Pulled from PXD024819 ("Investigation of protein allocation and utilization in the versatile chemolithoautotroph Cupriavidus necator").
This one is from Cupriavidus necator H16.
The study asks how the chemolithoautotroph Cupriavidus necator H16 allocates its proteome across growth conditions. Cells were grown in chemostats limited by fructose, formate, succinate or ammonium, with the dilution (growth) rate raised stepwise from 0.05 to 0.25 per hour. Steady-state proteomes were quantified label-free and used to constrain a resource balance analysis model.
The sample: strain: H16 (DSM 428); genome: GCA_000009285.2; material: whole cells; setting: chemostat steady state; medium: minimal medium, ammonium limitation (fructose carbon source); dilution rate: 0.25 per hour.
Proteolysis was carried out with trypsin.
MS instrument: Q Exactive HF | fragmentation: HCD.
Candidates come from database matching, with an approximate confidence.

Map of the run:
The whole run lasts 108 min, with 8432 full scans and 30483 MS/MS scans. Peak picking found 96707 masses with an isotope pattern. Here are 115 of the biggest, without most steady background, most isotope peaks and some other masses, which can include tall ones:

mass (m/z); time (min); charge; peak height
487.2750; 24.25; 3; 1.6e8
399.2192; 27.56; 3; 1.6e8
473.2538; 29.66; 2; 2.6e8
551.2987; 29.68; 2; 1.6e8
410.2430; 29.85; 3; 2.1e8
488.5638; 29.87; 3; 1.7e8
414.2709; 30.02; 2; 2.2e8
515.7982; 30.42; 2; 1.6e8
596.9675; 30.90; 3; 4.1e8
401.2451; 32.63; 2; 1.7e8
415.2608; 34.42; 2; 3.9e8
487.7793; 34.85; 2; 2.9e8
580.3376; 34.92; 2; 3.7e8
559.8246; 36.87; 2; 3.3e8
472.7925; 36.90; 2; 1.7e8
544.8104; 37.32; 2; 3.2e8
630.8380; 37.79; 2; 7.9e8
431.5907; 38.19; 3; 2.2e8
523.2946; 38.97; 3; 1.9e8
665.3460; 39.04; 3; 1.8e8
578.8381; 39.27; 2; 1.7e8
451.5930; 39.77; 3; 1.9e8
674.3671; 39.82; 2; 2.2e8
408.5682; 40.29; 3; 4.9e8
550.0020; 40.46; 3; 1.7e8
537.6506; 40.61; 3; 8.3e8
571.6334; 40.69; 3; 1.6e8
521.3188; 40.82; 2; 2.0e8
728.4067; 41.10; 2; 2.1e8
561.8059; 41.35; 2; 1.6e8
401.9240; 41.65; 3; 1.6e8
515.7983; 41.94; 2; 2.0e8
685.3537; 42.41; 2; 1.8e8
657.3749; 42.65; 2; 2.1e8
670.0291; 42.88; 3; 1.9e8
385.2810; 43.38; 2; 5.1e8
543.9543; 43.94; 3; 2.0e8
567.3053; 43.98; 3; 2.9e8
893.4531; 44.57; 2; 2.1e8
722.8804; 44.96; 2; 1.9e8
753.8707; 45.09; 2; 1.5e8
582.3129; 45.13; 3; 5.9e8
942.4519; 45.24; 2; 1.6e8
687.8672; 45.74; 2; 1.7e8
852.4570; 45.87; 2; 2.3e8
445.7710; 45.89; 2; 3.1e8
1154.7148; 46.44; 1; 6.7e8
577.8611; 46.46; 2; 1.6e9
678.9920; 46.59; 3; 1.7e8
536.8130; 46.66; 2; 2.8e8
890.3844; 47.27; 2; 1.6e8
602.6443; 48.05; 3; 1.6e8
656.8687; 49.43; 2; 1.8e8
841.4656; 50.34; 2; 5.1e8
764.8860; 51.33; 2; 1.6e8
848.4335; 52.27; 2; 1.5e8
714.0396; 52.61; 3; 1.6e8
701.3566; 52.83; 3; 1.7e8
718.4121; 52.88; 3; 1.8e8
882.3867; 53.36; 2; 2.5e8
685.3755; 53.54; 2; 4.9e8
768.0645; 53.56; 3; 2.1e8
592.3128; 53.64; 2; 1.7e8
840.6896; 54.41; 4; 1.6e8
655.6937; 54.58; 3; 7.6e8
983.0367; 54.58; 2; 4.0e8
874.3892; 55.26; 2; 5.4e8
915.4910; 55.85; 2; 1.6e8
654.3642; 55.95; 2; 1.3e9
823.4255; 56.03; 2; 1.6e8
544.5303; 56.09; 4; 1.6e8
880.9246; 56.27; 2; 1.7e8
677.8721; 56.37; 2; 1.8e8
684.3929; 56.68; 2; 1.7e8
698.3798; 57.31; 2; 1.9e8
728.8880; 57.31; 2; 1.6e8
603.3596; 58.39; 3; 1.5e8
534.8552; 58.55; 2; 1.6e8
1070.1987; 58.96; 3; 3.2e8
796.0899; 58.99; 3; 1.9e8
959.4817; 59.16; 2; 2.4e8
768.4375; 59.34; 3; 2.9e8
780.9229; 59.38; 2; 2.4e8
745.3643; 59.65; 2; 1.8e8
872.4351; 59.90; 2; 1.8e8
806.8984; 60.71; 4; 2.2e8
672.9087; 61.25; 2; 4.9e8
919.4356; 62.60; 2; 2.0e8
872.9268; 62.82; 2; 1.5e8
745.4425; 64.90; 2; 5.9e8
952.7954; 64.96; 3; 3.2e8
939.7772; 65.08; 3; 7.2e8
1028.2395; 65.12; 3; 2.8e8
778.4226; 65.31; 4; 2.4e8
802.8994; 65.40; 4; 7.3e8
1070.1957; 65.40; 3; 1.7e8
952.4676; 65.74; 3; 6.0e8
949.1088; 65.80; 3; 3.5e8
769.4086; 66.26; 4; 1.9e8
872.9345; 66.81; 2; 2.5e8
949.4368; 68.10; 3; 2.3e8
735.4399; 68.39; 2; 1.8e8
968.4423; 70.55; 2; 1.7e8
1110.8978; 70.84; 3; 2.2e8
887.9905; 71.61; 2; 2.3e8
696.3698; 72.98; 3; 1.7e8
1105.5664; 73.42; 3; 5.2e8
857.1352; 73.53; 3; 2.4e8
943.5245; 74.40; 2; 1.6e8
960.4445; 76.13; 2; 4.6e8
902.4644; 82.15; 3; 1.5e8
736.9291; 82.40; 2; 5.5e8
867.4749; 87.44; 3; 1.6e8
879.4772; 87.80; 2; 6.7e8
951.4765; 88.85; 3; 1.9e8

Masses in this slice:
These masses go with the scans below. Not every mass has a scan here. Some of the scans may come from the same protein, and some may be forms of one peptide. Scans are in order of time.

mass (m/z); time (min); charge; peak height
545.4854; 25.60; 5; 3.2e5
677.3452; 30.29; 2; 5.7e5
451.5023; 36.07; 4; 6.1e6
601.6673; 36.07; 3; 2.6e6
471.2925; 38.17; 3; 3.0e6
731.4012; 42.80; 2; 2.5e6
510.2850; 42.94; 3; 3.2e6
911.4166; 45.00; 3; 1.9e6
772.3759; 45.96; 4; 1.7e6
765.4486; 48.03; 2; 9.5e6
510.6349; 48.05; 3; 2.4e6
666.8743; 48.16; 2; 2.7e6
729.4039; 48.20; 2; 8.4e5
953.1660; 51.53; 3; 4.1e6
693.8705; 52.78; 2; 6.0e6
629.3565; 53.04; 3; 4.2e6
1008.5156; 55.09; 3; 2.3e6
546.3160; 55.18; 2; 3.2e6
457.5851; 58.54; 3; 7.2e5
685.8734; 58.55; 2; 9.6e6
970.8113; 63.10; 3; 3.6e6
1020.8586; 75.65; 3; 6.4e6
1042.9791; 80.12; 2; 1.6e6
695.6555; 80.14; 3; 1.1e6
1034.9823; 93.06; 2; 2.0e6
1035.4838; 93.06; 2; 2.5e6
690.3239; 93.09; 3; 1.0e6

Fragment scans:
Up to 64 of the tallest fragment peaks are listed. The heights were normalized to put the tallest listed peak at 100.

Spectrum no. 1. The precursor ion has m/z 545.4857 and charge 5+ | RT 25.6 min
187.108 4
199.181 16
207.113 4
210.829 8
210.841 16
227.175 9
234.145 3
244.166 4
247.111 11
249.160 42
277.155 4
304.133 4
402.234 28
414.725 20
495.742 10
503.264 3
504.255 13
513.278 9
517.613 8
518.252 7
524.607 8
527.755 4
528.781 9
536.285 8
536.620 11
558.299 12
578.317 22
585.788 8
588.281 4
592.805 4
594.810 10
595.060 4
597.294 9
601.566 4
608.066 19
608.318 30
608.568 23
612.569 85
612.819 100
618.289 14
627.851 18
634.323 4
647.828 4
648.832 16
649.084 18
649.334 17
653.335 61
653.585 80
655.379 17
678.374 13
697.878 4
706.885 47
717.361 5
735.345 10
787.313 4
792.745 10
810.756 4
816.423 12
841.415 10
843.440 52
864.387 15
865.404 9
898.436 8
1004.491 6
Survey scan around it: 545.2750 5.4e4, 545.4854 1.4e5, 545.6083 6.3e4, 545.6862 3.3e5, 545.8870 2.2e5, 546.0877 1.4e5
Suggested sequence: LYAEQLRQDGHGTVVVENRPGASAR (confidence 90%)
From: Probable extra-cytoplasmic solute receptor (H16_A1883, Q0KAI7)
Assigned peaks:
249.160,a2
277.155,b2
414.725,y8^2+
513.278,internal LRQD
528.781,y10^2+
536.285,y16^3+
536.620,y16^3+ M+1
558.299,y6
578.317,y11^2+
627.851,y12^2+
678.374,y13^2+
697.878,y14-H2O^2+
706.885,y14^2+
792.745,y22^3+
816.423,y23^3+

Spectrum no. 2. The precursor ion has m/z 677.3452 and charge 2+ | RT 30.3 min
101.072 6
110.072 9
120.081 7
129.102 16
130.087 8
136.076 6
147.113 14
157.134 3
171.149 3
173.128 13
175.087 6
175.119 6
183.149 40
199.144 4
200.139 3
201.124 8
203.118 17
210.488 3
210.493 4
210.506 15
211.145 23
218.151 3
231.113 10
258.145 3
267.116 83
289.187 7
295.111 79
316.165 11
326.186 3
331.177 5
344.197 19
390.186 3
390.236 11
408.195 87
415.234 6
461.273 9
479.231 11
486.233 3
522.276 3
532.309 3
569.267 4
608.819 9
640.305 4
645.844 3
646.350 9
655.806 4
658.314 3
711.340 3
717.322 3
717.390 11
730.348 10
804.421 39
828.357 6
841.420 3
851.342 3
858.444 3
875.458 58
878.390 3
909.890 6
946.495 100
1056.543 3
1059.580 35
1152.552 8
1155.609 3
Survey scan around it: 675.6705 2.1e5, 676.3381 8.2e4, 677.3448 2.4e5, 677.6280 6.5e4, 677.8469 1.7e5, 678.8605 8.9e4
Suggested sequence: M(ox)FLAASANAATAAK (confidence 99%)
From: Probable extra-cytoplasmic solute receptor (H16_A1883, Q0KAI7)
Assigned peaks:
120.081,imm(F)
129.102,y1-H2O
130.087,y1-NH3
147.113,y1
200.139,y2-H2O
201.124,y2-NH3
218.151,y2
231.113,b2-CH4SO
267.116,a2
289.187,y3
295.111,b2
344.197,b3-CH4SO
390.186,b3-H2O
390.236,y4
408.195,b3
415.234,b4-CH4SO
461.273,y5
479.231,b4
532.309,y6
646.350,y7
717.390,y8
804.421,y9
875.458,y10
946.495,y11
1059.580,y12

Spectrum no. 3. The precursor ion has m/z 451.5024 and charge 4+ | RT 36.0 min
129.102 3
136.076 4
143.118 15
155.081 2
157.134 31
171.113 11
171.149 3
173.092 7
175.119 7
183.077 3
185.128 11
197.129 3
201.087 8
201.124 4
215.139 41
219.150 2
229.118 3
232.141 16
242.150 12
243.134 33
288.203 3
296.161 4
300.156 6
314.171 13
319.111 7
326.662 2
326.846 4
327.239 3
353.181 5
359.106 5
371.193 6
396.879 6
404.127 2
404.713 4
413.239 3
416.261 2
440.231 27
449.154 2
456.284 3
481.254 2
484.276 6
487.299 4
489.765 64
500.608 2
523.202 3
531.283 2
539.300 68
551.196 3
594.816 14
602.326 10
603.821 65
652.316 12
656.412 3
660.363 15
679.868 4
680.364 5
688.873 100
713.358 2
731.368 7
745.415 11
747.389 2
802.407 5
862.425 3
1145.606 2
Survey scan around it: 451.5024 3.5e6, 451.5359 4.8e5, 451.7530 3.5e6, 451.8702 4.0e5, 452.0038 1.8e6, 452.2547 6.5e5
Suggested sequence: LEALGLEVVARPGHEGR (confidence 99%)
From: Probable extra-cytoplasmic solute receptor (H16_A1883, Q0KAI7)
Assigned peaks:
143.118,internal LG-CO
155.081,internal PG
157.134,internal AL-CO
171.113,internal LG
173.092,internal EA-CO
175.119,y1
183.077,internal EA-H2O
185.128,internal AL
201.087,internal EA
201.124,internal EV-CO
215.139,a2
229.118,internal EV
232.141,y2
242.150,internal ALG
243.134,b2
296.161,b3-H2O
300.156,internal GLE
314.171,b3
326.662,y6^2+
326.846,y9^3+
371.193,internal EALG
404.713,y7^2+
413.239,internal LGLE
440.231,y8^2+
456.284,a5
481.254,y9-NH3^2+
484.276,b5
489.765,y9^2+
539.300,y10^2+
594.816,y11-H2O^2+
603.821,y11^2+
652.316,y6
660.363,y12^2+
679.868,y13-H2O^2+
680.364,y13-NH3^2+
688.873,y13^2+
745.415,y14^2+
862.425,y8-NH3

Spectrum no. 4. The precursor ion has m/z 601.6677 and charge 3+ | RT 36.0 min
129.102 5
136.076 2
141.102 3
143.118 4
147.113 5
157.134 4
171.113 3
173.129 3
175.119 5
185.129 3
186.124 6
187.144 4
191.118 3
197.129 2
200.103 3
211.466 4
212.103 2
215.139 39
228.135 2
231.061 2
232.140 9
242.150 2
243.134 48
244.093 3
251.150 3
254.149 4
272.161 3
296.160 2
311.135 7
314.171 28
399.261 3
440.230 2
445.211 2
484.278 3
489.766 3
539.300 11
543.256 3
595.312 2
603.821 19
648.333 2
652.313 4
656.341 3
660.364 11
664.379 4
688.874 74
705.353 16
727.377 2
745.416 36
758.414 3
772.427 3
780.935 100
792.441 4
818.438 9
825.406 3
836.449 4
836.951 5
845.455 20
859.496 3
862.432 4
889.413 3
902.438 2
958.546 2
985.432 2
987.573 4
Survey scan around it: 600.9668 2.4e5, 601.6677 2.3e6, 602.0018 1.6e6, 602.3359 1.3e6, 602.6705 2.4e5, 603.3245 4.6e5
Same neutral mass as scan 3, at another charge and at about the same time. Recurring here: that scan's y6, y8^2+, y9^2+, y10^2+, y11^2+, y12^2+, y13^2+ and y14^2+.
Suggested sequence: LEALGLEVVARPGHEGR (confidence 99%)
From: Probable extra-cytoplasmic solute receptor (H16_A1883, Q0KAI7)
Assigned peaks:
143.118,internal LG-CO
157.134,internal AL-CO
171.113,internal LG
175.119,y1
185.129,internal AL
215.139,a2
232.140,y2
242.150,internal ALG
243.134,b2
296.160,b3-H2O
314.171,b3
440.230,y8^2+
484.278,b5
489.766,y9^2+
539.300,y10^2+
595.312,y11-NH3^2+
603.821,y11^2+
652.313,y6
660.364,y12^2+
688.874,y13^2+
745.416,y14^2+
772.427,y15-NH3^2+
780.935,y15^2+
836.449,y16-H2O^2+
836.951,y16-H2O^2+ M+1
845.455,y16^2+
862.432,y8-NH3

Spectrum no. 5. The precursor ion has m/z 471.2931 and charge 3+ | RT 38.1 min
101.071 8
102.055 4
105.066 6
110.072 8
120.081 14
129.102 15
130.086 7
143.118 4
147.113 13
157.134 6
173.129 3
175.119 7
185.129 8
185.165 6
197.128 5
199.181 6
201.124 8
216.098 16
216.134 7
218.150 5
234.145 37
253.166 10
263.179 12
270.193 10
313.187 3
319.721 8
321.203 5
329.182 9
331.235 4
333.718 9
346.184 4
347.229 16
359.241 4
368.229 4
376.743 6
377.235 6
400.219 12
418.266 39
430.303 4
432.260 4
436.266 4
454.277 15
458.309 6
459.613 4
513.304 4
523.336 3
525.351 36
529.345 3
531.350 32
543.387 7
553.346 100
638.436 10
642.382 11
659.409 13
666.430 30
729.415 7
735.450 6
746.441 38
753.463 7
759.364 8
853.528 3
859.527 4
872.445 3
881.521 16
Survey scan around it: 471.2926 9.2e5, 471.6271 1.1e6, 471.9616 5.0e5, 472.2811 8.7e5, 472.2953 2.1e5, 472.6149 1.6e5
Suggested sequence: LRPSVLSQIAISK (confidence 99%)
From: Serine protein kinase (prkA, Q0K3C7)
Assigned peaks:
101.071,imm(Q)
129.102,y1-H2O
130.086,y1-NH3
147.113,y1
157.134,internal IA-CO
175.119,b3-H2O^2+
185.129,internal IA
201.124,y4-NH3^2+
216.098,internal SQ
216.134,y2-H2O
234.145,y2
253.166,b2-NH3
270.193,b2
313.187,internal QIA
321.203,y6-H2O^2+
329.182,internal LSQ
333.718,b6^2+
347.229,y3
368.229,b7-H2O^2+
377.235,b7^2+
400.219,internal SQIA
418.266,y4
432.260,b8-H2O^2+
436.266,b4-H2O
454.277,b4
525.351,a5
531.350,y5
553.346,b5
638.436,a6
642.382,y6-NH3
659.409,y6
666.430,b6
729.415,y7-NH3
735.450,b7-H2O
746.441,y7
753.463,b7
853.528,a8
859.527,y8
881.521,b8

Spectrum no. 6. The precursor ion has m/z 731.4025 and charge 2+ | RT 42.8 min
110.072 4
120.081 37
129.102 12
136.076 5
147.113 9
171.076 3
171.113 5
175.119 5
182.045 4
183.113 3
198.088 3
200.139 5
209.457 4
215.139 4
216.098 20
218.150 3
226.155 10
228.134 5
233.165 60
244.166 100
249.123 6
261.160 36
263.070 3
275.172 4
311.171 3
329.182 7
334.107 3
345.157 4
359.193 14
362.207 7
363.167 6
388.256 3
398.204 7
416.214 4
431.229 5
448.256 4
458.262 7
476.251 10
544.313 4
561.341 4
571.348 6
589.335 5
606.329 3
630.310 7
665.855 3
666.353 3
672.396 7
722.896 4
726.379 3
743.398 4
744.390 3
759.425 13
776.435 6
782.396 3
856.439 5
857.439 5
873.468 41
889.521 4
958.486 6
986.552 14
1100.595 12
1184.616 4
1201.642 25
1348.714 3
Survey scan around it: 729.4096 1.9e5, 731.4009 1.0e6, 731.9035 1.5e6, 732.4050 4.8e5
Suggested sequence: IFTNINSTIVDPK (confidence 99%)
From: dCTP deaminase (dcd, Q0K7L4)
Assigned peaks:
120.081,imm(F)
129.102,y1-H2O
147.113,y1
198.088,internal TN-H2O
200.139,internal NI-CO
215.139,internal TI
216.098,internal TN
226.155,y2-H2O
228.134,internal NI
233.165,a2
244.166,y2
249.123,internal FT
261.160,b2
311.171,internal TNI-H2O
329.182,internal TNI
345.157,internal FTN-H2O
359.193,y3
362.207,b3
363.167,internal FTN
416.214,internal INST
448.256,a4
458.262,y4
476.251,b4
561.341,a5
571.348,y5
589.335,b5
665.855,y12-H2O^2+
666.353,y12-H2O^2+ M+1
672.396,y6
759.425,y7
856.439,y8-NH3
857.439,y8-NH3 M+1
873.468,y8
986.552,y9
1100.595,y10
1184.616,y11-NH3
1201.642,y11
1348.714,y12
Another precursor seems to contribute: LGANAM(ox)LAVSMAVAK [z=2] - b2 171.113, y2 218.150, y4 388.256, y6 606.329, y8 776.435, y9 889.521

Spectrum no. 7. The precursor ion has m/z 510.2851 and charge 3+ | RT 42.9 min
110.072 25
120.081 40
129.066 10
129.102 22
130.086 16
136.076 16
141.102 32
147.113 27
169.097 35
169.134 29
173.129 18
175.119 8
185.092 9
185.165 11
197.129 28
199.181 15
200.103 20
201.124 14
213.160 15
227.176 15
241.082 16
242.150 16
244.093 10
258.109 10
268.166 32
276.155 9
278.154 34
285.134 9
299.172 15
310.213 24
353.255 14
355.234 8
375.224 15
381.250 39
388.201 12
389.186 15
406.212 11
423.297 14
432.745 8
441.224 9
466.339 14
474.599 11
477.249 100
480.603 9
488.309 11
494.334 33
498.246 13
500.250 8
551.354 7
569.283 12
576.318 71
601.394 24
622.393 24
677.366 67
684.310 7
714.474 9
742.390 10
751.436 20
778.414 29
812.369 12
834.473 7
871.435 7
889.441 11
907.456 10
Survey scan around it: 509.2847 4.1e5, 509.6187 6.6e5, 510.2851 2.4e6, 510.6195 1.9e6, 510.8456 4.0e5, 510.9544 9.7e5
Suggested sequence: no confident match

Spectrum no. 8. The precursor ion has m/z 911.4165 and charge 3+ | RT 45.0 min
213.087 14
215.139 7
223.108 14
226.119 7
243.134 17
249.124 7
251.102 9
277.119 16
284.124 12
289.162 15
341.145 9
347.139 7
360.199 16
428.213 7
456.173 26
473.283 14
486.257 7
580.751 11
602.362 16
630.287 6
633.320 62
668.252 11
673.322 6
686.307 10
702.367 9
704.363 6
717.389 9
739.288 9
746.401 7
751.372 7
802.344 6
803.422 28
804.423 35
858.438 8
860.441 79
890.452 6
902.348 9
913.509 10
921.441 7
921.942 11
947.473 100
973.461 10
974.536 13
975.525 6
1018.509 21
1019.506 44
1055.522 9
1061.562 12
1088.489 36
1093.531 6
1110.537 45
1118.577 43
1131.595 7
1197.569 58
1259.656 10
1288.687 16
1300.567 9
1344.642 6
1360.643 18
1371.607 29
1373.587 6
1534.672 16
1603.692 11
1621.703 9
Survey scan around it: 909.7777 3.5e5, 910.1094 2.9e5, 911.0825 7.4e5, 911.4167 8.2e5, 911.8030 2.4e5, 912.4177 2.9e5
Suggested sequence: KLEDFPQDDPDAYSYSGGLC(cam)LANR isolated at M+1 (confidence 99%)
From: Serine protein kinase (prkA, Q0K3C7)
Assigned peaks:
213.087,internal DP
215.139,internal LE-CO
223.108,internal YS-CO
226.119,internal PQ
243.134,internal LE
251.102,internal YS
284.124,internal PDA
289.162,y2
341.145,internal PQD
360.199,y3
456.173,internal PQDD
473.283,y4
486.257,b4
633.320,b5
668.252,internal PQDDPD
686.307,b12^2+
746.401,y6
802.344,b14-H2O^2+
803.422,y7
804.423,y7 M+1
858.438,b7
860.441,y8
947.473,y9
973.461,b8
1088.489,b9
1110.537,y10
1197.569,y11
1300.567,b11
1360.643,y12
1371.607,b12
1534.672,b13
1603.692,b14-H2O
1621.703,b14

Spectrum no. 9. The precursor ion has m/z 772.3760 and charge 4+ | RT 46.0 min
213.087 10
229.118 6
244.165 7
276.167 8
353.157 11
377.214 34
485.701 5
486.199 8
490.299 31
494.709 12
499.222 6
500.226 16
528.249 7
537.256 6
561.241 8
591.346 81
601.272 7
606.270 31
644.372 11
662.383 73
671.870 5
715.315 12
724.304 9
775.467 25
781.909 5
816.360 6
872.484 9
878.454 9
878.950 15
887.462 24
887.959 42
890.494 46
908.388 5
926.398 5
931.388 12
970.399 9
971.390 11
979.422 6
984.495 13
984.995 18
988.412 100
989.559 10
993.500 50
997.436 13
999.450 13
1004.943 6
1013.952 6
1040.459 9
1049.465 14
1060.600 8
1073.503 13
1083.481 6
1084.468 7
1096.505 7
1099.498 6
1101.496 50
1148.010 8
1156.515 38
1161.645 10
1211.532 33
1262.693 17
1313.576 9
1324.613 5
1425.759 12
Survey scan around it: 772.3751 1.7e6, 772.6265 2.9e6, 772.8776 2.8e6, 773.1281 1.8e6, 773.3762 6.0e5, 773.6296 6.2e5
Suggested sequence: NTHFTNTDGIPDPNHYTTAVDLATLTTR (confidence 99%)
From: serine-type D-Ala-D-Ala carboxypeptidase (dac, Q0KEW8)
Assigned peaks:
213.087,internal PD
229.118,internal DL
276.167,y2
353.157,b3
377.214,y3
485.701,b9-H2O^2+
486.199,b9-NH3^2+
490.299,y4
494.709,b9^2+
500.226,b4
561.241,internal PDPNH
591.346,y5
601.272,b5
644.372,y6-H2O
662.383,y6
715.315,b6
724.304,internal PDPNHY
775.467,y7
781.909,y14^2+
816.360,b7
872.484,y8-H2O
878.454,y16-H2O^2+
878.950,y16-NH3^2+
887.462,y16^2+
887.959,y16^2+ M+1
890.494,y8
931.388,b8
970.399,b9-H2O
971.390,b9-NH3
984.495,y18-H2O^2+
984.995,y18-NH3^2+
988.412,b9
989.559,y9
993.500,y18^2+
1004.943,b18-H2O^2+
1013.952,b18^2+
1040.459,b19-H2O^2+
1049.465,b19^2+
1060.600,y10
1073.503,a10
1083.481,b10-H2O
1084.468,b10-NH3
1101.496,b10
1148.010,b21-NH3^2+
1156.515,b21^2+
1161.645,y11
1262.693,y12
1313.576,b12
1425.759,y13

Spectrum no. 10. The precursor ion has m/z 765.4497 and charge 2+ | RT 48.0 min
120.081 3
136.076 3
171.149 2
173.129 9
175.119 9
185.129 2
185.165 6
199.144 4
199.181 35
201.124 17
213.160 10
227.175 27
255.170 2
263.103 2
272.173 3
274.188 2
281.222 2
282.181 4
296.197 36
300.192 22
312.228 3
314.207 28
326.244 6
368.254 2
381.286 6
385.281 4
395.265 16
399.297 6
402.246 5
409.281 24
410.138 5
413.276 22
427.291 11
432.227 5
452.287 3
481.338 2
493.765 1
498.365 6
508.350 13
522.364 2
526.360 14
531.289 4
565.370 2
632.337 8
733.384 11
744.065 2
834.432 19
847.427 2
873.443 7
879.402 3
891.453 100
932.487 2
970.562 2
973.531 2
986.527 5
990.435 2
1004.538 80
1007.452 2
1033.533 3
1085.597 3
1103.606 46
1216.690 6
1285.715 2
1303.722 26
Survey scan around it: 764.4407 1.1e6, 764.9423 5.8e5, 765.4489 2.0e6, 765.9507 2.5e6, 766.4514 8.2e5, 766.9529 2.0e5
Suggested sequence: LISIVIGTTTEQVR (confidence 99%)
From: serine-type D-Ala-D-Ala carboxypeptidase (dac, Q0KEW8)
Assigned peaks:
173.129,internal IS-CO
175.119,y1
185.165,internal IV-CO
199.181,a2
201.124,internal IS
213.160,internal IV
227.175,b2
274.188,y2
282.181,internal SIV-H2O
296.197,b3-H2O
300.192,internal SIV
314.207,b3
326.244,internal IVI
399.297,a4
402.246,y3
409.281,b4-H2O
413.276,internal ISIV
427.291,b4
493.765,y9-H2O^2+
498.365,a5
508.350,b5-H2O
526.360,b5
531.289,y4
632.337,y5
733.384,y6
834.432,y7
873.443,y8-H2O
891.453,y8
986.527,y9-H2O
1004.538,y9
1085.597,y10-H2O
1103.606,y10
1216.690,y11
1285.715,y12-H2O
1303.722,y12

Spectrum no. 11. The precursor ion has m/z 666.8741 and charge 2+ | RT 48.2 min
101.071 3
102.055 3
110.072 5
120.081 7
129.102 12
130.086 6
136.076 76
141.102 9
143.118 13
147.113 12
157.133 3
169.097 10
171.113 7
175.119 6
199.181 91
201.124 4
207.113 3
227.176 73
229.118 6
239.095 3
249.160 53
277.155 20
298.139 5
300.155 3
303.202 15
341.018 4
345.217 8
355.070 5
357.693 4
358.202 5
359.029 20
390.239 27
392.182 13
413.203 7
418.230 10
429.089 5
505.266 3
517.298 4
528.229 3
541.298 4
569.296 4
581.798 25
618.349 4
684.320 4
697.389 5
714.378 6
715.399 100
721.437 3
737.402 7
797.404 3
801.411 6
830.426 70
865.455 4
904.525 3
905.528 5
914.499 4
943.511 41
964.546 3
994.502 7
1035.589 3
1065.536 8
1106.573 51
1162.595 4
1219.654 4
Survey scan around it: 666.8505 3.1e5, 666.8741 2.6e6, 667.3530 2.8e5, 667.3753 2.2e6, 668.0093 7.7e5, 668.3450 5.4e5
Suggested sequence: LLYIDPTVDGVK (confidence 99%)
From: serine-type D-Ala-D-Ala carboxypeptidase (dac, Q0KEW8)
Assigned peaks:
129.102,y1-H2O
130.086,y1-NH3
136.076,imm(Y)
147.113,y1
199.181,a2
201.124,internal TV
227.176,b2
229.118,internal ID
249.160,internal LY-CO
277.155,internal LY
303.202,y3
358.202,y7^2+
390.239,b3
392.182,internal YID
413.203,internal DPTV
418.230,y4
505.266,internal LYID
517.298,y5
569.296,internal PTVDGV
618.349,b5
697.389,b6-H2O
715.399,b6
830.426,y8
943.511,y9
1106.573,y10
1219.654,y11

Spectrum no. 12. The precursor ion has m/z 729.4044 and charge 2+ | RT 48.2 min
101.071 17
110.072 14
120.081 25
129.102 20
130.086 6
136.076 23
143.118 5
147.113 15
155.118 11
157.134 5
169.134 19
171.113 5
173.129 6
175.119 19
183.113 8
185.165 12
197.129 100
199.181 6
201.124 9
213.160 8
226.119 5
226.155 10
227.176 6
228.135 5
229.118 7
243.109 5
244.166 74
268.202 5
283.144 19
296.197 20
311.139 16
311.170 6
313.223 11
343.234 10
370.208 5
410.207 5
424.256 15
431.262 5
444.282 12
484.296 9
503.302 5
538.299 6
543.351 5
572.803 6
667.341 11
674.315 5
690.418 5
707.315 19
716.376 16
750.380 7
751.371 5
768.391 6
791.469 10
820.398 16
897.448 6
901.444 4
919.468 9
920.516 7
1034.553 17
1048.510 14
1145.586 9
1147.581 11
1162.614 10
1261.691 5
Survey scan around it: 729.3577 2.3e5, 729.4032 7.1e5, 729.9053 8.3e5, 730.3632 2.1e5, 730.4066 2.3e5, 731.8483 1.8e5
Suggested sequence: (+26)-IGVQNETFVTVPK (confidence 90%)
From: serine-type D-Ala-D-Ala carboxypeptidase (dac, Q0KEW8)
Assigned peaks:
101.071,imm(Q)
120.081,imm(F)
129.102,y1-H2O
130.086,y1-NH3
147.113,y1
169.134,a2
173.129,internal VT-CO
183.113,internal VT-H2O
197.129,b2
201.124,internal VT
226.155,y2-H2O
228.135,internal VQ
243.109,internal QN
244.166,y2
268.202,a3
296.197,b3
343.234,y3
424.256,b4
444.282,y4
538.299,b5
543.351,y5
572.803,y10-H2O^2+
667.341,b6
690.418,y6
750.380,b7-H2O
768.391,b7
791.469,y7
897.448,b8-H2O
920.516,y8
1034.553,y9
1145.586,y10-NH3
1162.614,y10
1261.691,y11

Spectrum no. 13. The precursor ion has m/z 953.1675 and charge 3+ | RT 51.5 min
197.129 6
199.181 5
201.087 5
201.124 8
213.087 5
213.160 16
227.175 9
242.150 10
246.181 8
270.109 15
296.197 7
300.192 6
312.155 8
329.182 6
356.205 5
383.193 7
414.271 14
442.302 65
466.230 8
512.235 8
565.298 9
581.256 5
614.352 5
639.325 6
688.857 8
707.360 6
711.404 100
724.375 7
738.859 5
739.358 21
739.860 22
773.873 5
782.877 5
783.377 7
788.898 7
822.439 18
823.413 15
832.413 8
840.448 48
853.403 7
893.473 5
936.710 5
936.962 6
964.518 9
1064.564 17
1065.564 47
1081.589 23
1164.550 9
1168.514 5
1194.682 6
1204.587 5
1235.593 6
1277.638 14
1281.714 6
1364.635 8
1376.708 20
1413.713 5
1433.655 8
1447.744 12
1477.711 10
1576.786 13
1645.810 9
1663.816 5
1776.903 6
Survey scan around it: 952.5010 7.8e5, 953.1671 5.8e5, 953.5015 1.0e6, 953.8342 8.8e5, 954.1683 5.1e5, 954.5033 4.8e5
Suggested sequence: VISIDEVHATPDVAESLQIEPGDPVVK (confidence 99%)
From: GntR family transcriptional regulator (H16_B0054, Q0K564)
Assigned peaks:
197.129,internal PV
201.087,internal AE
201.124,internal IS
213.087,internal PD
213.160,b2
242.150,internal LQ
246.181,y2
270.109,internal PGD
296.197,internal PVV
300.192,b3
312.155,internal PDV
329.182,internal SLQ
356.205,y7^2+
383.193,internal PDVA
442.302,y4
466.230,internal PGDPV
512.235,internal PDVAE
565.298,internal PGDPVV
614.352,y6
639.325,b12^2+
688.857,b13^2+
711.404,y7
724.375,b14^2+
788.898,b15^2+
822.439,y8-H2O
823.413,y8-NH3
832.413,b16^2+
840.448,y8
893.473,b8
964.518,b9
1064.564,y10-NH3
1065.564,b10
1081.589,y10
1194.682,y11
1277.638,b12
1281.714,y12
1376.708,b13
1447.744,b14
1576.786,b15
1645.810,b16-H2O
1663.816,b16
1776.903,b17

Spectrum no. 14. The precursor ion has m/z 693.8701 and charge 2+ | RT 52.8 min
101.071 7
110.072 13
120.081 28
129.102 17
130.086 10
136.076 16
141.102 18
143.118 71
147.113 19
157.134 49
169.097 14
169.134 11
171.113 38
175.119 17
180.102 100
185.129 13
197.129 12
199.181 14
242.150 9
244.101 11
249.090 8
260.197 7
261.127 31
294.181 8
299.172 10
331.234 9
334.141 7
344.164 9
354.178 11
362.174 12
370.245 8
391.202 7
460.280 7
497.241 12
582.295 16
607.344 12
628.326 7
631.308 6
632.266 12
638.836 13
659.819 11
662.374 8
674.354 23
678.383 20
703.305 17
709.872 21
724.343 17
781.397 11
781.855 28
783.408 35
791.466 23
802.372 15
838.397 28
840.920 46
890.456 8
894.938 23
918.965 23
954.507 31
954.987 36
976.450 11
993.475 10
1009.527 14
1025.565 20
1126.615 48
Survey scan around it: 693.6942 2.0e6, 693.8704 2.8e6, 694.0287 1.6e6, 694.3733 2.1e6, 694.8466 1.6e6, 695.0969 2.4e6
Suggested sequence: LM(ox)TAYLAFEALK (confidence 99%)
From: serine-type D-Ala-D-Ala carboxypeptidase (dac, Q0KEW8)
Assigned peaks:
120.081,imm(F)
129.102,y1-H2O
130.086,y1-NH3
136.076,imm(Y)
147.113,y1
197.129,b2-CH4SO
260.197,y2
261.127,b2
331.234,y3
344.164,b3-H2O
362.174,b3
460.280,y4
607.344,y5
628.326,y11-H2O^2+
678.383,y6
791.466,y7
1025.565,y9
1126.615,y10

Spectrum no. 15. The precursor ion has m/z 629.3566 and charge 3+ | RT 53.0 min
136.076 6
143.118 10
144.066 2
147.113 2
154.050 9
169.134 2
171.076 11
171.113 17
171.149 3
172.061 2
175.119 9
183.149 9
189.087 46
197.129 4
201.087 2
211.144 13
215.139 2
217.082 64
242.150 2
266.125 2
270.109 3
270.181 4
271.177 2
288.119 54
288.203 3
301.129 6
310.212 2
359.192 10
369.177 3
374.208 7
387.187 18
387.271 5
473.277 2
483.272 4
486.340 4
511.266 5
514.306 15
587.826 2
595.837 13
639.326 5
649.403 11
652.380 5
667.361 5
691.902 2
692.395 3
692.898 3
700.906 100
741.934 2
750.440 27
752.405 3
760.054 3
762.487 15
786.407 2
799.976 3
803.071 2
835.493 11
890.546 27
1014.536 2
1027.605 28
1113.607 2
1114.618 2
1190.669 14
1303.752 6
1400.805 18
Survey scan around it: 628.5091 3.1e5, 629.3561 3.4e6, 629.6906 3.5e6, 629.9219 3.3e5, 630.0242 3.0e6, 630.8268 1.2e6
Suggested sequence: SEAVVPLYHQIYVVLR (confidence 99%)
From: GntR family transcriptional regulator (H16_B0054, Q0K564)
Assigned peaks:
136.076,imm(Y)
143.118,internal AV-CO
169.134,internal VP-CO
171.113,internal AV
175.119,y1
183.149,internal PL-CO
189.087,a2
197.129,internal VP
201.087,internal EA
211.144,internal PL
217.082,b2
242.150,internal QI
266.125,internal HQ
270.109,b3-H2O
270.181,internal AVV
271.177,y2-NH3
288.119,b3
288.203,y2
301.129,internal YH
310.212,internal VPL
359.192,a4
369.177,b4-H2O
374.208,internal PLY
387.187,b4
387.271,y3
473.277,internal VPLY
486.340,y4
511.266,internal PLYH
514.306,y8^2+
595.837,y9^2+
639.326,internal PLYHQ
649.403,y5
652.380,y10^2+
692.395,y11-NH3^2+
692.898,y11-NH3^2+ M+1
700.906,y11^2+
741.934,y12-NH3^2+
750.440,y12^2+
752.405,internal PLYHQI
762.487,y6
799.976,y13^2+
835.493,y14^2+
890.546,y7
1027.605,y8
1190.669,y9
1303.752,y10
1400.805,y11

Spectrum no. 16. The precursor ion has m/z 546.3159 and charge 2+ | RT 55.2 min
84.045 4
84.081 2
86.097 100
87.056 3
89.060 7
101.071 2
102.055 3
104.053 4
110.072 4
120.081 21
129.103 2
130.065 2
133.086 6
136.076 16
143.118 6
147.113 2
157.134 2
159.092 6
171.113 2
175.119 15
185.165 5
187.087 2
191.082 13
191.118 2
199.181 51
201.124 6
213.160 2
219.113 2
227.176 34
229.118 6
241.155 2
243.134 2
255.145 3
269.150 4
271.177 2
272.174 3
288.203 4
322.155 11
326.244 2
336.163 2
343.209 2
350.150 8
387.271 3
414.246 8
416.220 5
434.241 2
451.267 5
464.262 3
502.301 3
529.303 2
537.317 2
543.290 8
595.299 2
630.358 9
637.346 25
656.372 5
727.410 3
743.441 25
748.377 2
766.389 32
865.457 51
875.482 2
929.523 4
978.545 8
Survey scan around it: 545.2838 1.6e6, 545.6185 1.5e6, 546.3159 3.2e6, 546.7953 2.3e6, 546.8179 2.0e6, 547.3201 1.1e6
Suggested sequence: LLVEWYLR (confidence 99%)
From: Serine protein kinase (prkA, Q0K3C7)
Assigned peaks:
84.045,imm(E-H2O)
86.097,imm(L/I)
102.055,imm(E)
136.076,imm(Y)
159.092,imm(W)
175.119,y1
185.165,internal LV-CO
199.181,a2
201.124,internal VE-CO
213.160,internal LV
227.176,b2
229.118,internal VE
271.177,y2-NH3
288.203,y2
322.155,internal WY-CO
326.244,b3
350.150,internal WY
434.241,y3-NH3
451.267,y3
537.317,p-H2O^2+
637.346,y4
748.377,y5-H2O
766.389,y5
865.457,y6
978.545,y7
Another precursor seems to contribute: MSAANITAFALEAAPR [z=3] - y2 272.174, y3 343.209, y4 414.246, y5 543.290, y6 656.372, y7 727.410

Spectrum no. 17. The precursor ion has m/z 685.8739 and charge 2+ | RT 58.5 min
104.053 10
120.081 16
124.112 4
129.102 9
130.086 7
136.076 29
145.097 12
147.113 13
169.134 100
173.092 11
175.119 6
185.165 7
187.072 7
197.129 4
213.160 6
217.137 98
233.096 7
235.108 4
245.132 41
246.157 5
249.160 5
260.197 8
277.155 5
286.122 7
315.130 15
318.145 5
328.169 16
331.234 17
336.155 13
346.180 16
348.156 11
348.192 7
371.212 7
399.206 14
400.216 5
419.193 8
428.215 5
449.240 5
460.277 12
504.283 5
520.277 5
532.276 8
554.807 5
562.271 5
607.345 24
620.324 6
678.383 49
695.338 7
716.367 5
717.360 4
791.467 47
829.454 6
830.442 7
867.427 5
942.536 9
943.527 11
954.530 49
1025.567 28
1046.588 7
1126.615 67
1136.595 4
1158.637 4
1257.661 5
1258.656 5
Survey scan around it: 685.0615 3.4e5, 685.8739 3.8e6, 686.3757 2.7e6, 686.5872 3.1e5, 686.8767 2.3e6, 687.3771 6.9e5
Against scan 14, this peptide measures about 15.99 Da lighter. Shared peaks include that scan's y2, y3, y4, y5, y6, y7, y9 and y10. Moved by the same mass: that scan's b2 to 245.132, b3 to 346.180.
Suggested sequence: LMTAYLAFEALK (confidence 99%)
From: serine-type D-Ala-D-Ala carboxypeptidase (dac, Q0KEW8)
Assigned peaks:
104.053,imm(M)
120.081,imm(F)
129.102,y1-H2O
130.086,y1-NH3
136.076,imm(Y)
145.097,internal TA-CO
147.113,y1
173.092,internal TA
217.137,a2
233.096,internal MT
235.108,internal AY
245.132,b2
249.160,internal YL-CO
260.197,y2
277.155,internal YL
318.145,internal TAY-H2O
328.169,b3-H2O
331.234,y3
336.155,internal TAY
346.180,b3
348.156,internal AFE
348.192,internal AYL
399.206,b4-H2O
419.193,internal AFEA
449.240,internal TAYL
460.277,y4
504.283,y9-H2O^2+
554.807,y10-H2O^2+
562.271,b5-H2O
607.345,y5
620.324,y11-H2O^2+
678.383,y6
791.467,y7
954.530,y8
1025.567,y9
1126.615,y10
1257.661,y11
1258.656,y11 M+1

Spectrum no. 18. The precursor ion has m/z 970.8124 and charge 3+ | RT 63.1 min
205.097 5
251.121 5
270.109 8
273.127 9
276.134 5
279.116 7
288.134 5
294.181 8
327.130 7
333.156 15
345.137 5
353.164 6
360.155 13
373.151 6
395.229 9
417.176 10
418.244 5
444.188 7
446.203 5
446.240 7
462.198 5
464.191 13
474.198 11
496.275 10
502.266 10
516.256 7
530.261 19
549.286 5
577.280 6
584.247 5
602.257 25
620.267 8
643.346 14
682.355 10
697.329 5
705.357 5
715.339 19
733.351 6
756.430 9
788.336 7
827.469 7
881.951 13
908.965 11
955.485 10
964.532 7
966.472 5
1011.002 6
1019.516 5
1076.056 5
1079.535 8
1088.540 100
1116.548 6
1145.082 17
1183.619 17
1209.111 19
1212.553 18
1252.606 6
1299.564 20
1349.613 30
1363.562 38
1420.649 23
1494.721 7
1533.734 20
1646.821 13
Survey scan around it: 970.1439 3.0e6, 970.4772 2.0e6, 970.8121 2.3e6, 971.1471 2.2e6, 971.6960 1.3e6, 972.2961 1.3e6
Suggested sequence: GTEGFGAIPFDGIILAHSNEAEWTTFK isolated at M+2 (confidence 99%)
From: Serine protein kinase (prkA, Q0K3C7)
Assigned peaks:
205.097,internal GF
270.109,b3-H2O
276.134,internal FGA
288.134,internal WT
294.181,y2
327.130,b4-H2O
333.156,internal GFGA
345.137,b4
360.155,internal PFD
395.229,y3
417.176,internal EWT
474.198,b5-H2O
496.275,y4
530.261,internal PFDGI
602.257,b7-H2O
620.267,b7
643.346,internal PFDGII
682.355,y5
705.357,a8
715.339,b8-H2O
733.351,b8
908.965,y16^2+
966.472,y17^2+
1079.535,y19-H2O^2+
1088.540,y19^2+
1145.082,y20^2+
1209.111,y22^2+
1212.553,y10
1349.613,y11
1420.649,y12
1533.734,y13
1646.821,y14

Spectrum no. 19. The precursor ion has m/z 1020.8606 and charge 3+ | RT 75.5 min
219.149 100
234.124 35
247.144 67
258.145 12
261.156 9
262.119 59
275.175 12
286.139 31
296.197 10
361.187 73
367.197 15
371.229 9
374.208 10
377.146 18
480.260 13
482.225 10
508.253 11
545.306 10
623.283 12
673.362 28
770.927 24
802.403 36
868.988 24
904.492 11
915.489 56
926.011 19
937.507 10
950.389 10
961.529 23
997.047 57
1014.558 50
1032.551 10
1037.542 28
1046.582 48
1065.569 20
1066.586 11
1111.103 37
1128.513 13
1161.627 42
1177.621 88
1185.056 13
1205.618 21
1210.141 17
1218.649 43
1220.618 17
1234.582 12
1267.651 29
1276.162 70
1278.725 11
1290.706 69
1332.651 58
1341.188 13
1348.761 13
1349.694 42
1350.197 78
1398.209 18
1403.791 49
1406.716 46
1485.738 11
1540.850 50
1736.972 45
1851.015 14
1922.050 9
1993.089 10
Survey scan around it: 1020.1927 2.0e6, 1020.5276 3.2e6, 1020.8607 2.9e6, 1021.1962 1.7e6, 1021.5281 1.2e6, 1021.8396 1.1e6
Suggested sequence: VFNFDNTEVAANPVHLLYVLEQQIER isolated at M+2 (confidence 99%)
From: Serine protein kinase (prkA, Q0K3C7)
Assigned peaks:
219.149,a2
234.124,internal FN-CO
247.144,b2
262.119,internal FN
361.187,b3
377.146,internal NFD
480.260,a4
508.253,b4
545.306,y4
623.283,b5
673.362,y5
770.927,y12^2+
802.403,y6
868.988,y14^2+
915.489,y7
926.011,y15^2+
950.389,b8-NH3
961.529,y16^2+
997.047,y17^2+
1014.558,y8
1046.582,y18^2+
1111.103,y19^2+
1161.627,y20^2+
1177.621,y9
1210.141,y21-NH3^2+
1218.649,y21^2+
1267.651,y22-NH3^2+
1276.162,y22^2+
1290.706,y10
1341.188,y23-NH3^2+
1349.694,y23^2+
1350.197,y23^2+ M+1
1398.209,y24-NH3^2+
1403.791,y11
1406.716,y24^2+
1540.850,y12
1736.972,y14
1851.015,y15
1922.050,y16
1993.089,y17

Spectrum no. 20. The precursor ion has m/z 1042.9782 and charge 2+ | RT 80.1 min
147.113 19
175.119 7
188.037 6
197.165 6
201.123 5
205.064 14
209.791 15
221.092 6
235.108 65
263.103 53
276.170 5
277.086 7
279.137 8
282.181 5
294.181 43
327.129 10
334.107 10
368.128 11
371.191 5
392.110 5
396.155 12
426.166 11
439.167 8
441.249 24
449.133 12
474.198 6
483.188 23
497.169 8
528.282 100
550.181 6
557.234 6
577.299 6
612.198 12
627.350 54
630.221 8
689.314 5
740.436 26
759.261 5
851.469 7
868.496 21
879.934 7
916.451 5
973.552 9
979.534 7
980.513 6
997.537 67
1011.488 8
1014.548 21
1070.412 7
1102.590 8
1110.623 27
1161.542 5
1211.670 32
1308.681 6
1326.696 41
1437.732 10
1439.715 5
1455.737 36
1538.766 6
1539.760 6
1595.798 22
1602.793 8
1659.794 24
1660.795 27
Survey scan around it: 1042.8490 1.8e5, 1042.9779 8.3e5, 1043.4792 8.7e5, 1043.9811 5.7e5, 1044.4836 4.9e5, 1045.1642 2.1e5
Suggested sequence: DFYGM(ox)EDTIEQIVSFFK (confidence 99%)
From: Serine protein kinase (prkA, Q0K3C7)
Assigned peaks:
147.113,y1
205.064,internal GM(ox)
221.092,internal YG
235.108,a2
263.103,b2
276.170,y2-H2O
277.086,internal M(ox)E
294.181,y2
334.107,internal GM(ox)E
368.128,internal YGM(ox)
371.191,internal IEQ
392.110,internal M(ox)ED
426.166,b3
441.249,y3
449.133,internal GM(ox)ED
483.188,b4
497.169,internal YGM(ox)E
528.282,y4
627.350,y5
630.221,b5
740.436,y6
759.261,b6
851.469,y7-NH3
868.496,y7
979.534,y8-H2O
980.513,y8-NH3
997.537,y8
1070.412,b9-H2O
1110.623,y9
1211.670,y10
1308.681,y11-H2O
1326.696,y11
1437.732,y12-H2O
1455.737,y12
1538.766,y13-CH4SO
1539.760,y13-CH4SO M+1
1595.798,y14-CH4SO
1659.794,y14
1660.795,y14 M+1

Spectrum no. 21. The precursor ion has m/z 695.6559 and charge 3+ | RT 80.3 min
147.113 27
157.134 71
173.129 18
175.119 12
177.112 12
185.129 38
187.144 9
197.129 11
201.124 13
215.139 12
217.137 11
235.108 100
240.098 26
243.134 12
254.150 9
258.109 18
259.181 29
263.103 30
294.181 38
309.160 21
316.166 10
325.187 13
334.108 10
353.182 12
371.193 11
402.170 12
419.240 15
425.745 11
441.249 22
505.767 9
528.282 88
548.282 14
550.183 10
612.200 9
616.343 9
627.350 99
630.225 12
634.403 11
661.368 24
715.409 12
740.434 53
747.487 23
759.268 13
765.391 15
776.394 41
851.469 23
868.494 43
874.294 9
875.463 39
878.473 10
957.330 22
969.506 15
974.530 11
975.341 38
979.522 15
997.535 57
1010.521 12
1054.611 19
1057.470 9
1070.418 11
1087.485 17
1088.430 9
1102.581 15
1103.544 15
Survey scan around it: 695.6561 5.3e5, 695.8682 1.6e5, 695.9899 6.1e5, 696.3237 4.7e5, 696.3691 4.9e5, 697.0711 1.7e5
Same neutral mass as scan 20, in a different charge state and at about the same time. Shared peaks include scan 20's y1, y2, y3, y4, y5, y6, y7 and y8.
Suggested sequence: DFYGM(ox)EDTIEQIVSFFK (confidence 99%)
From: Serine protein kinase (prkA, Q0K3C7)
Assigned peaks:
147.113,y1
187.144,internal TI-CO
197.129,internal TI-H2O
215.139,internal TI
235.108,a2
240.098,internal EQ-H2O
243.134,internal IE
258.109,internal EQ
263.103,b2
294.181,y2
334.108,internal GM(ox)E
353.182,internal IEQ-H2O
371.193,internal IEQ
425.745,y7-H2O^2+
441.249,y3
528.282,y4
627.350,y5
630.225,b5
740.434,y6
759.268,b6
851.469,y7-NH3
868.494,y7
874.294,b7
957.330,b8-H2O
975.341,b8
979.522,y8-H2O
997.535,y8
1070.418,b9-H2O
1088.430,b9

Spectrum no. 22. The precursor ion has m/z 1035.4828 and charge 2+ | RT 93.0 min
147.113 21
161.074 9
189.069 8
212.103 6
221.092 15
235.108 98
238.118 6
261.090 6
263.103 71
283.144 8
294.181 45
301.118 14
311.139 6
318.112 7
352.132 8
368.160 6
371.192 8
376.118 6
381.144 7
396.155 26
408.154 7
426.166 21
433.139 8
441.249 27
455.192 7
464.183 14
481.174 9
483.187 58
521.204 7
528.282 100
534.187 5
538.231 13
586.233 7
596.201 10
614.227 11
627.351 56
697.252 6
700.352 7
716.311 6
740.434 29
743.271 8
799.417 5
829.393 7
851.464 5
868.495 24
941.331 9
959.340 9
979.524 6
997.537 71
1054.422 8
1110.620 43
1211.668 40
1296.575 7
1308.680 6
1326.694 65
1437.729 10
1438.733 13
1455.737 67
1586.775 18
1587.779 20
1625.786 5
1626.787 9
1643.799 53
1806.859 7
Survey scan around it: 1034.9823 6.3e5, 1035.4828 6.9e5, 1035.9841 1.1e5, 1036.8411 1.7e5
Suggested sequence: DFYGMEDTIEQIVSFFK isolated at M+1 (confidence 99%)
From: Serine protein kinase (prkA, Q0K3C7)
Assigned peaks:
147.113,y1
161.074,internal GM-CO
189.069,internal GM
221.092,internal YG
235.108,a2
261.090,internal ME
263.103,b2
283.144,internal FY-CO
294.181,y2
311.139,internal FY
318.112,internal GME
352.132,internal YGM
368.160,internal FYG
371.192,internal IEQ
376.118,internal MED
408.154,b3-H2O
426.166,b3
433.139,internal GMED
441.249,y3
455.192,a4
481.174,internal YGME
483.187,b4
528.282,y4
586.233,a5
614.227,b5
627.351,y5
740.434,y6
743.271,b6
851.464,y7-NH3
868.495,y7
941.331,b8-H2O
959.340,b8
979.524,y8-H2O
997.537,y8
1054.422,b9-H2O
1110.620,y9
1211.668,y10
1308.680,y11-H2O
1326.694,y11
1437.729,y12-H2O
1438.733,y12-H2O M+1
1455.737,y12
1586.775,y13
1587.779,y13 M+1
1625.786,y14-H2O
1626.787,y14-H2O M+1
1643.799,y14
1806.859,y15

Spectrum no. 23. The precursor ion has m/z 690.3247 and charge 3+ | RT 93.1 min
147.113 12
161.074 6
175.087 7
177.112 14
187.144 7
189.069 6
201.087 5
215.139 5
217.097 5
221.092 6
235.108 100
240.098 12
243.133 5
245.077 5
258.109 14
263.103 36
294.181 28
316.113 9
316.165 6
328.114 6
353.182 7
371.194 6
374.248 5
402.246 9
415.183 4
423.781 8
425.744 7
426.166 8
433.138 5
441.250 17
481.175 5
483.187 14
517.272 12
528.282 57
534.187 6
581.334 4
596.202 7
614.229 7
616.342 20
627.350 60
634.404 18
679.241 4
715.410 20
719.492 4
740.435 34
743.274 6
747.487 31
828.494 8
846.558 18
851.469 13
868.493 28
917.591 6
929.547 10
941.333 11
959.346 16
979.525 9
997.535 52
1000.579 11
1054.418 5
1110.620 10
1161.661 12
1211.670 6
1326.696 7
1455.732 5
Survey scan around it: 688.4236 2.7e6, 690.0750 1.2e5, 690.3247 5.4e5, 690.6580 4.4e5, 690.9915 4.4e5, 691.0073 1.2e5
Relative to scan 20, this peptide measures about 15.99 Da lighter. Shared peaks include scan 20's y5, y6, y7, y8, y9, y10, y11 and y12. Moved by the same mass: scan 20's b5 to 614.229, b6 to 743.274.
Suggested sequence: DFYGMEDTIEQIVSFFK (confidence 99%)
From: Serine protein kinase (prkA, Q0K3C7)
Assigned peaks:
147.113,y1
161.074,internal GM-CO
187.144,internal TI-CO
189.069,internal GM
215.139,internal TI
221.092,internal YG
235.108,a2
240.098,internal EQ-H2O
243.133,internal IE
245.077,internal ED
258.109,internal EQ
263.103,b2
294.181,y2
353.182,internal IEQ-H2O
371.194,internal IEQ
425.744,y7-H2O^2+
426.166,b3
433.138,internal GMED
441.250,y3
481.175,internal YGME
483.187,b4
528.282,y4
614.229,b5
627.350,y5
740.435,y6
743.274,b6
851.469,y7-NH3
868.493,y7
941.333,b8-H2O
959.346,b8
979.525,y8-H2O
997.535,y8
1054.418,b9-H2O
1110.620,y9
1211.670,y10
1326.696,y11
1455.732,y12

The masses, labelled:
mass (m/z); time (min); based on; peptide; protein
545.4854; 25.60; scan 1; LYAEQLRQDGHGTVVVENRPGASAR; Probable extra-cytoplasmic solute receptor (Q0KAI7)
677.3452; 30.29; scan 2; M(ox)FLAASANAATAAK; Probable extra-cytoplasmic solute receptor (Q0KAI7)
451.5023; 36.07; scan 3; LEALGLEVVARPGHEGR; Probable extra-cytoplasmic solute receptor (Q0KAI7)
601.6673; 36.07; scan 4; LEALGLEVVARPGHEGR; Probable extra-cytoplasmic solute receptor (Q0KAI7)
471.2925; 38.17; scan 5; LRPSVLSQIAISK; prkA
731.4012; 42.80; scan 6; IFTNINSTIVDPK; dcd
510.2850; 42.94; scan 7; unknown; -
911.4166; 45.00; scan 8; KLEDFPQDDPDAYSYSGGLC(cam)LANR isolated at M+1; prkA
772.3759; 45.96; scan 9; NTHFTNTDGIPDPNHYTTAVDLATLTTR; dac
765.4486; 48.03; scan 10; LISIVIGTTTEQVR; dac
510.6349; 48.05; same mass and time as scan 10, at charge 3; LISIVIGTTTEQVR; dac
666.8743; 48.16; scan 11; LLYIDPTVDGVK; dac
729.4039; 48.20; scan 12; (+26)-IGVQNETFVTVPK; dac
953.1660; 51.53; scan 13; VISIDEVHATPDVAESLQIEPGDPVVK; GntR family transcriptional regulator (Q0K564)
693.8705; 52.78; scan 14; LM(ox)TAYLAFEALK; dac
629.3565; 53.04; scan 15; SEAVVPLYHQIYVVLR; GntR family transcriptional regulator (Q0K564)
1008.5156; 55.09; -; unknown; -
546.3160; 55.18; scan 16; LLVEWYLR; prkA
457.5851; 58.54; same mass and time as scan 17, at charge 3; LMTAYLAFEALK; dac
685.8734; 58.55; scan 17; LMTAYLAFEALK; dac
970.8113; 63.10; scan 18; GTEGFGAIPFDGIILAHSNEAEWTTFK isolated at M+2; prkA
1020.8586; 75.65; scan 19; VFNFDNTEVAANPVHLLYVLEQQIER isolated at M+2; prkA
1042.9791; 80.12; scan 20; DFYGM(ox)EDTIEQIVSFFK; prkA
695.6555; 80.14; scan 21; DFYGM(ox)EDTIEQIVSFFK; prkA
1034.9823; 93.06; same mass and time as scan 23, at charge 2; DFYGMEDTIEQIVSFFK; prkA
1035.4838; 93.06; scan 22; DFYGMEDTIEQIVSFFK isolated at M+1; prkA
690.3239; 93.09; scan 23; DFYGMEDTIEQIVSFFK; prkA

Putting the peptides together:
- Scans 1, 2, 3 and 4: 3 peptides of Probable extra-cytoplasmic solute receptor (H16_A1883, Q0KAI7). These scans cover residues 41-65 and 264-294 of its 317 residues.
- Scans 5, 8, 16, 18, 19, 20, 21, 22 and 23: 6 peptides of Serine protein kinase (prkA, Q0K3C7). These scans cover residues 77-93, 195-207, 229-252, 282-308, 427-452 and 628-635 of its 640 residues.
- Scans 9, 10, 11, 12, 14 and 17: 5 peptides of serine-type D-Ala-D-Ala carboxypeptidase (dac, Q0KEW8). These scans cover residues 74-85, 166-193, 223-234, 263-276 and 318-330 of its 399 residues.
- Scans 13 and 15: 2 peptides of GntR family transcriptional regulator (H16_B0054, Q0K564). These scans cover residues 2-17 and 104-130 of its 261 residues.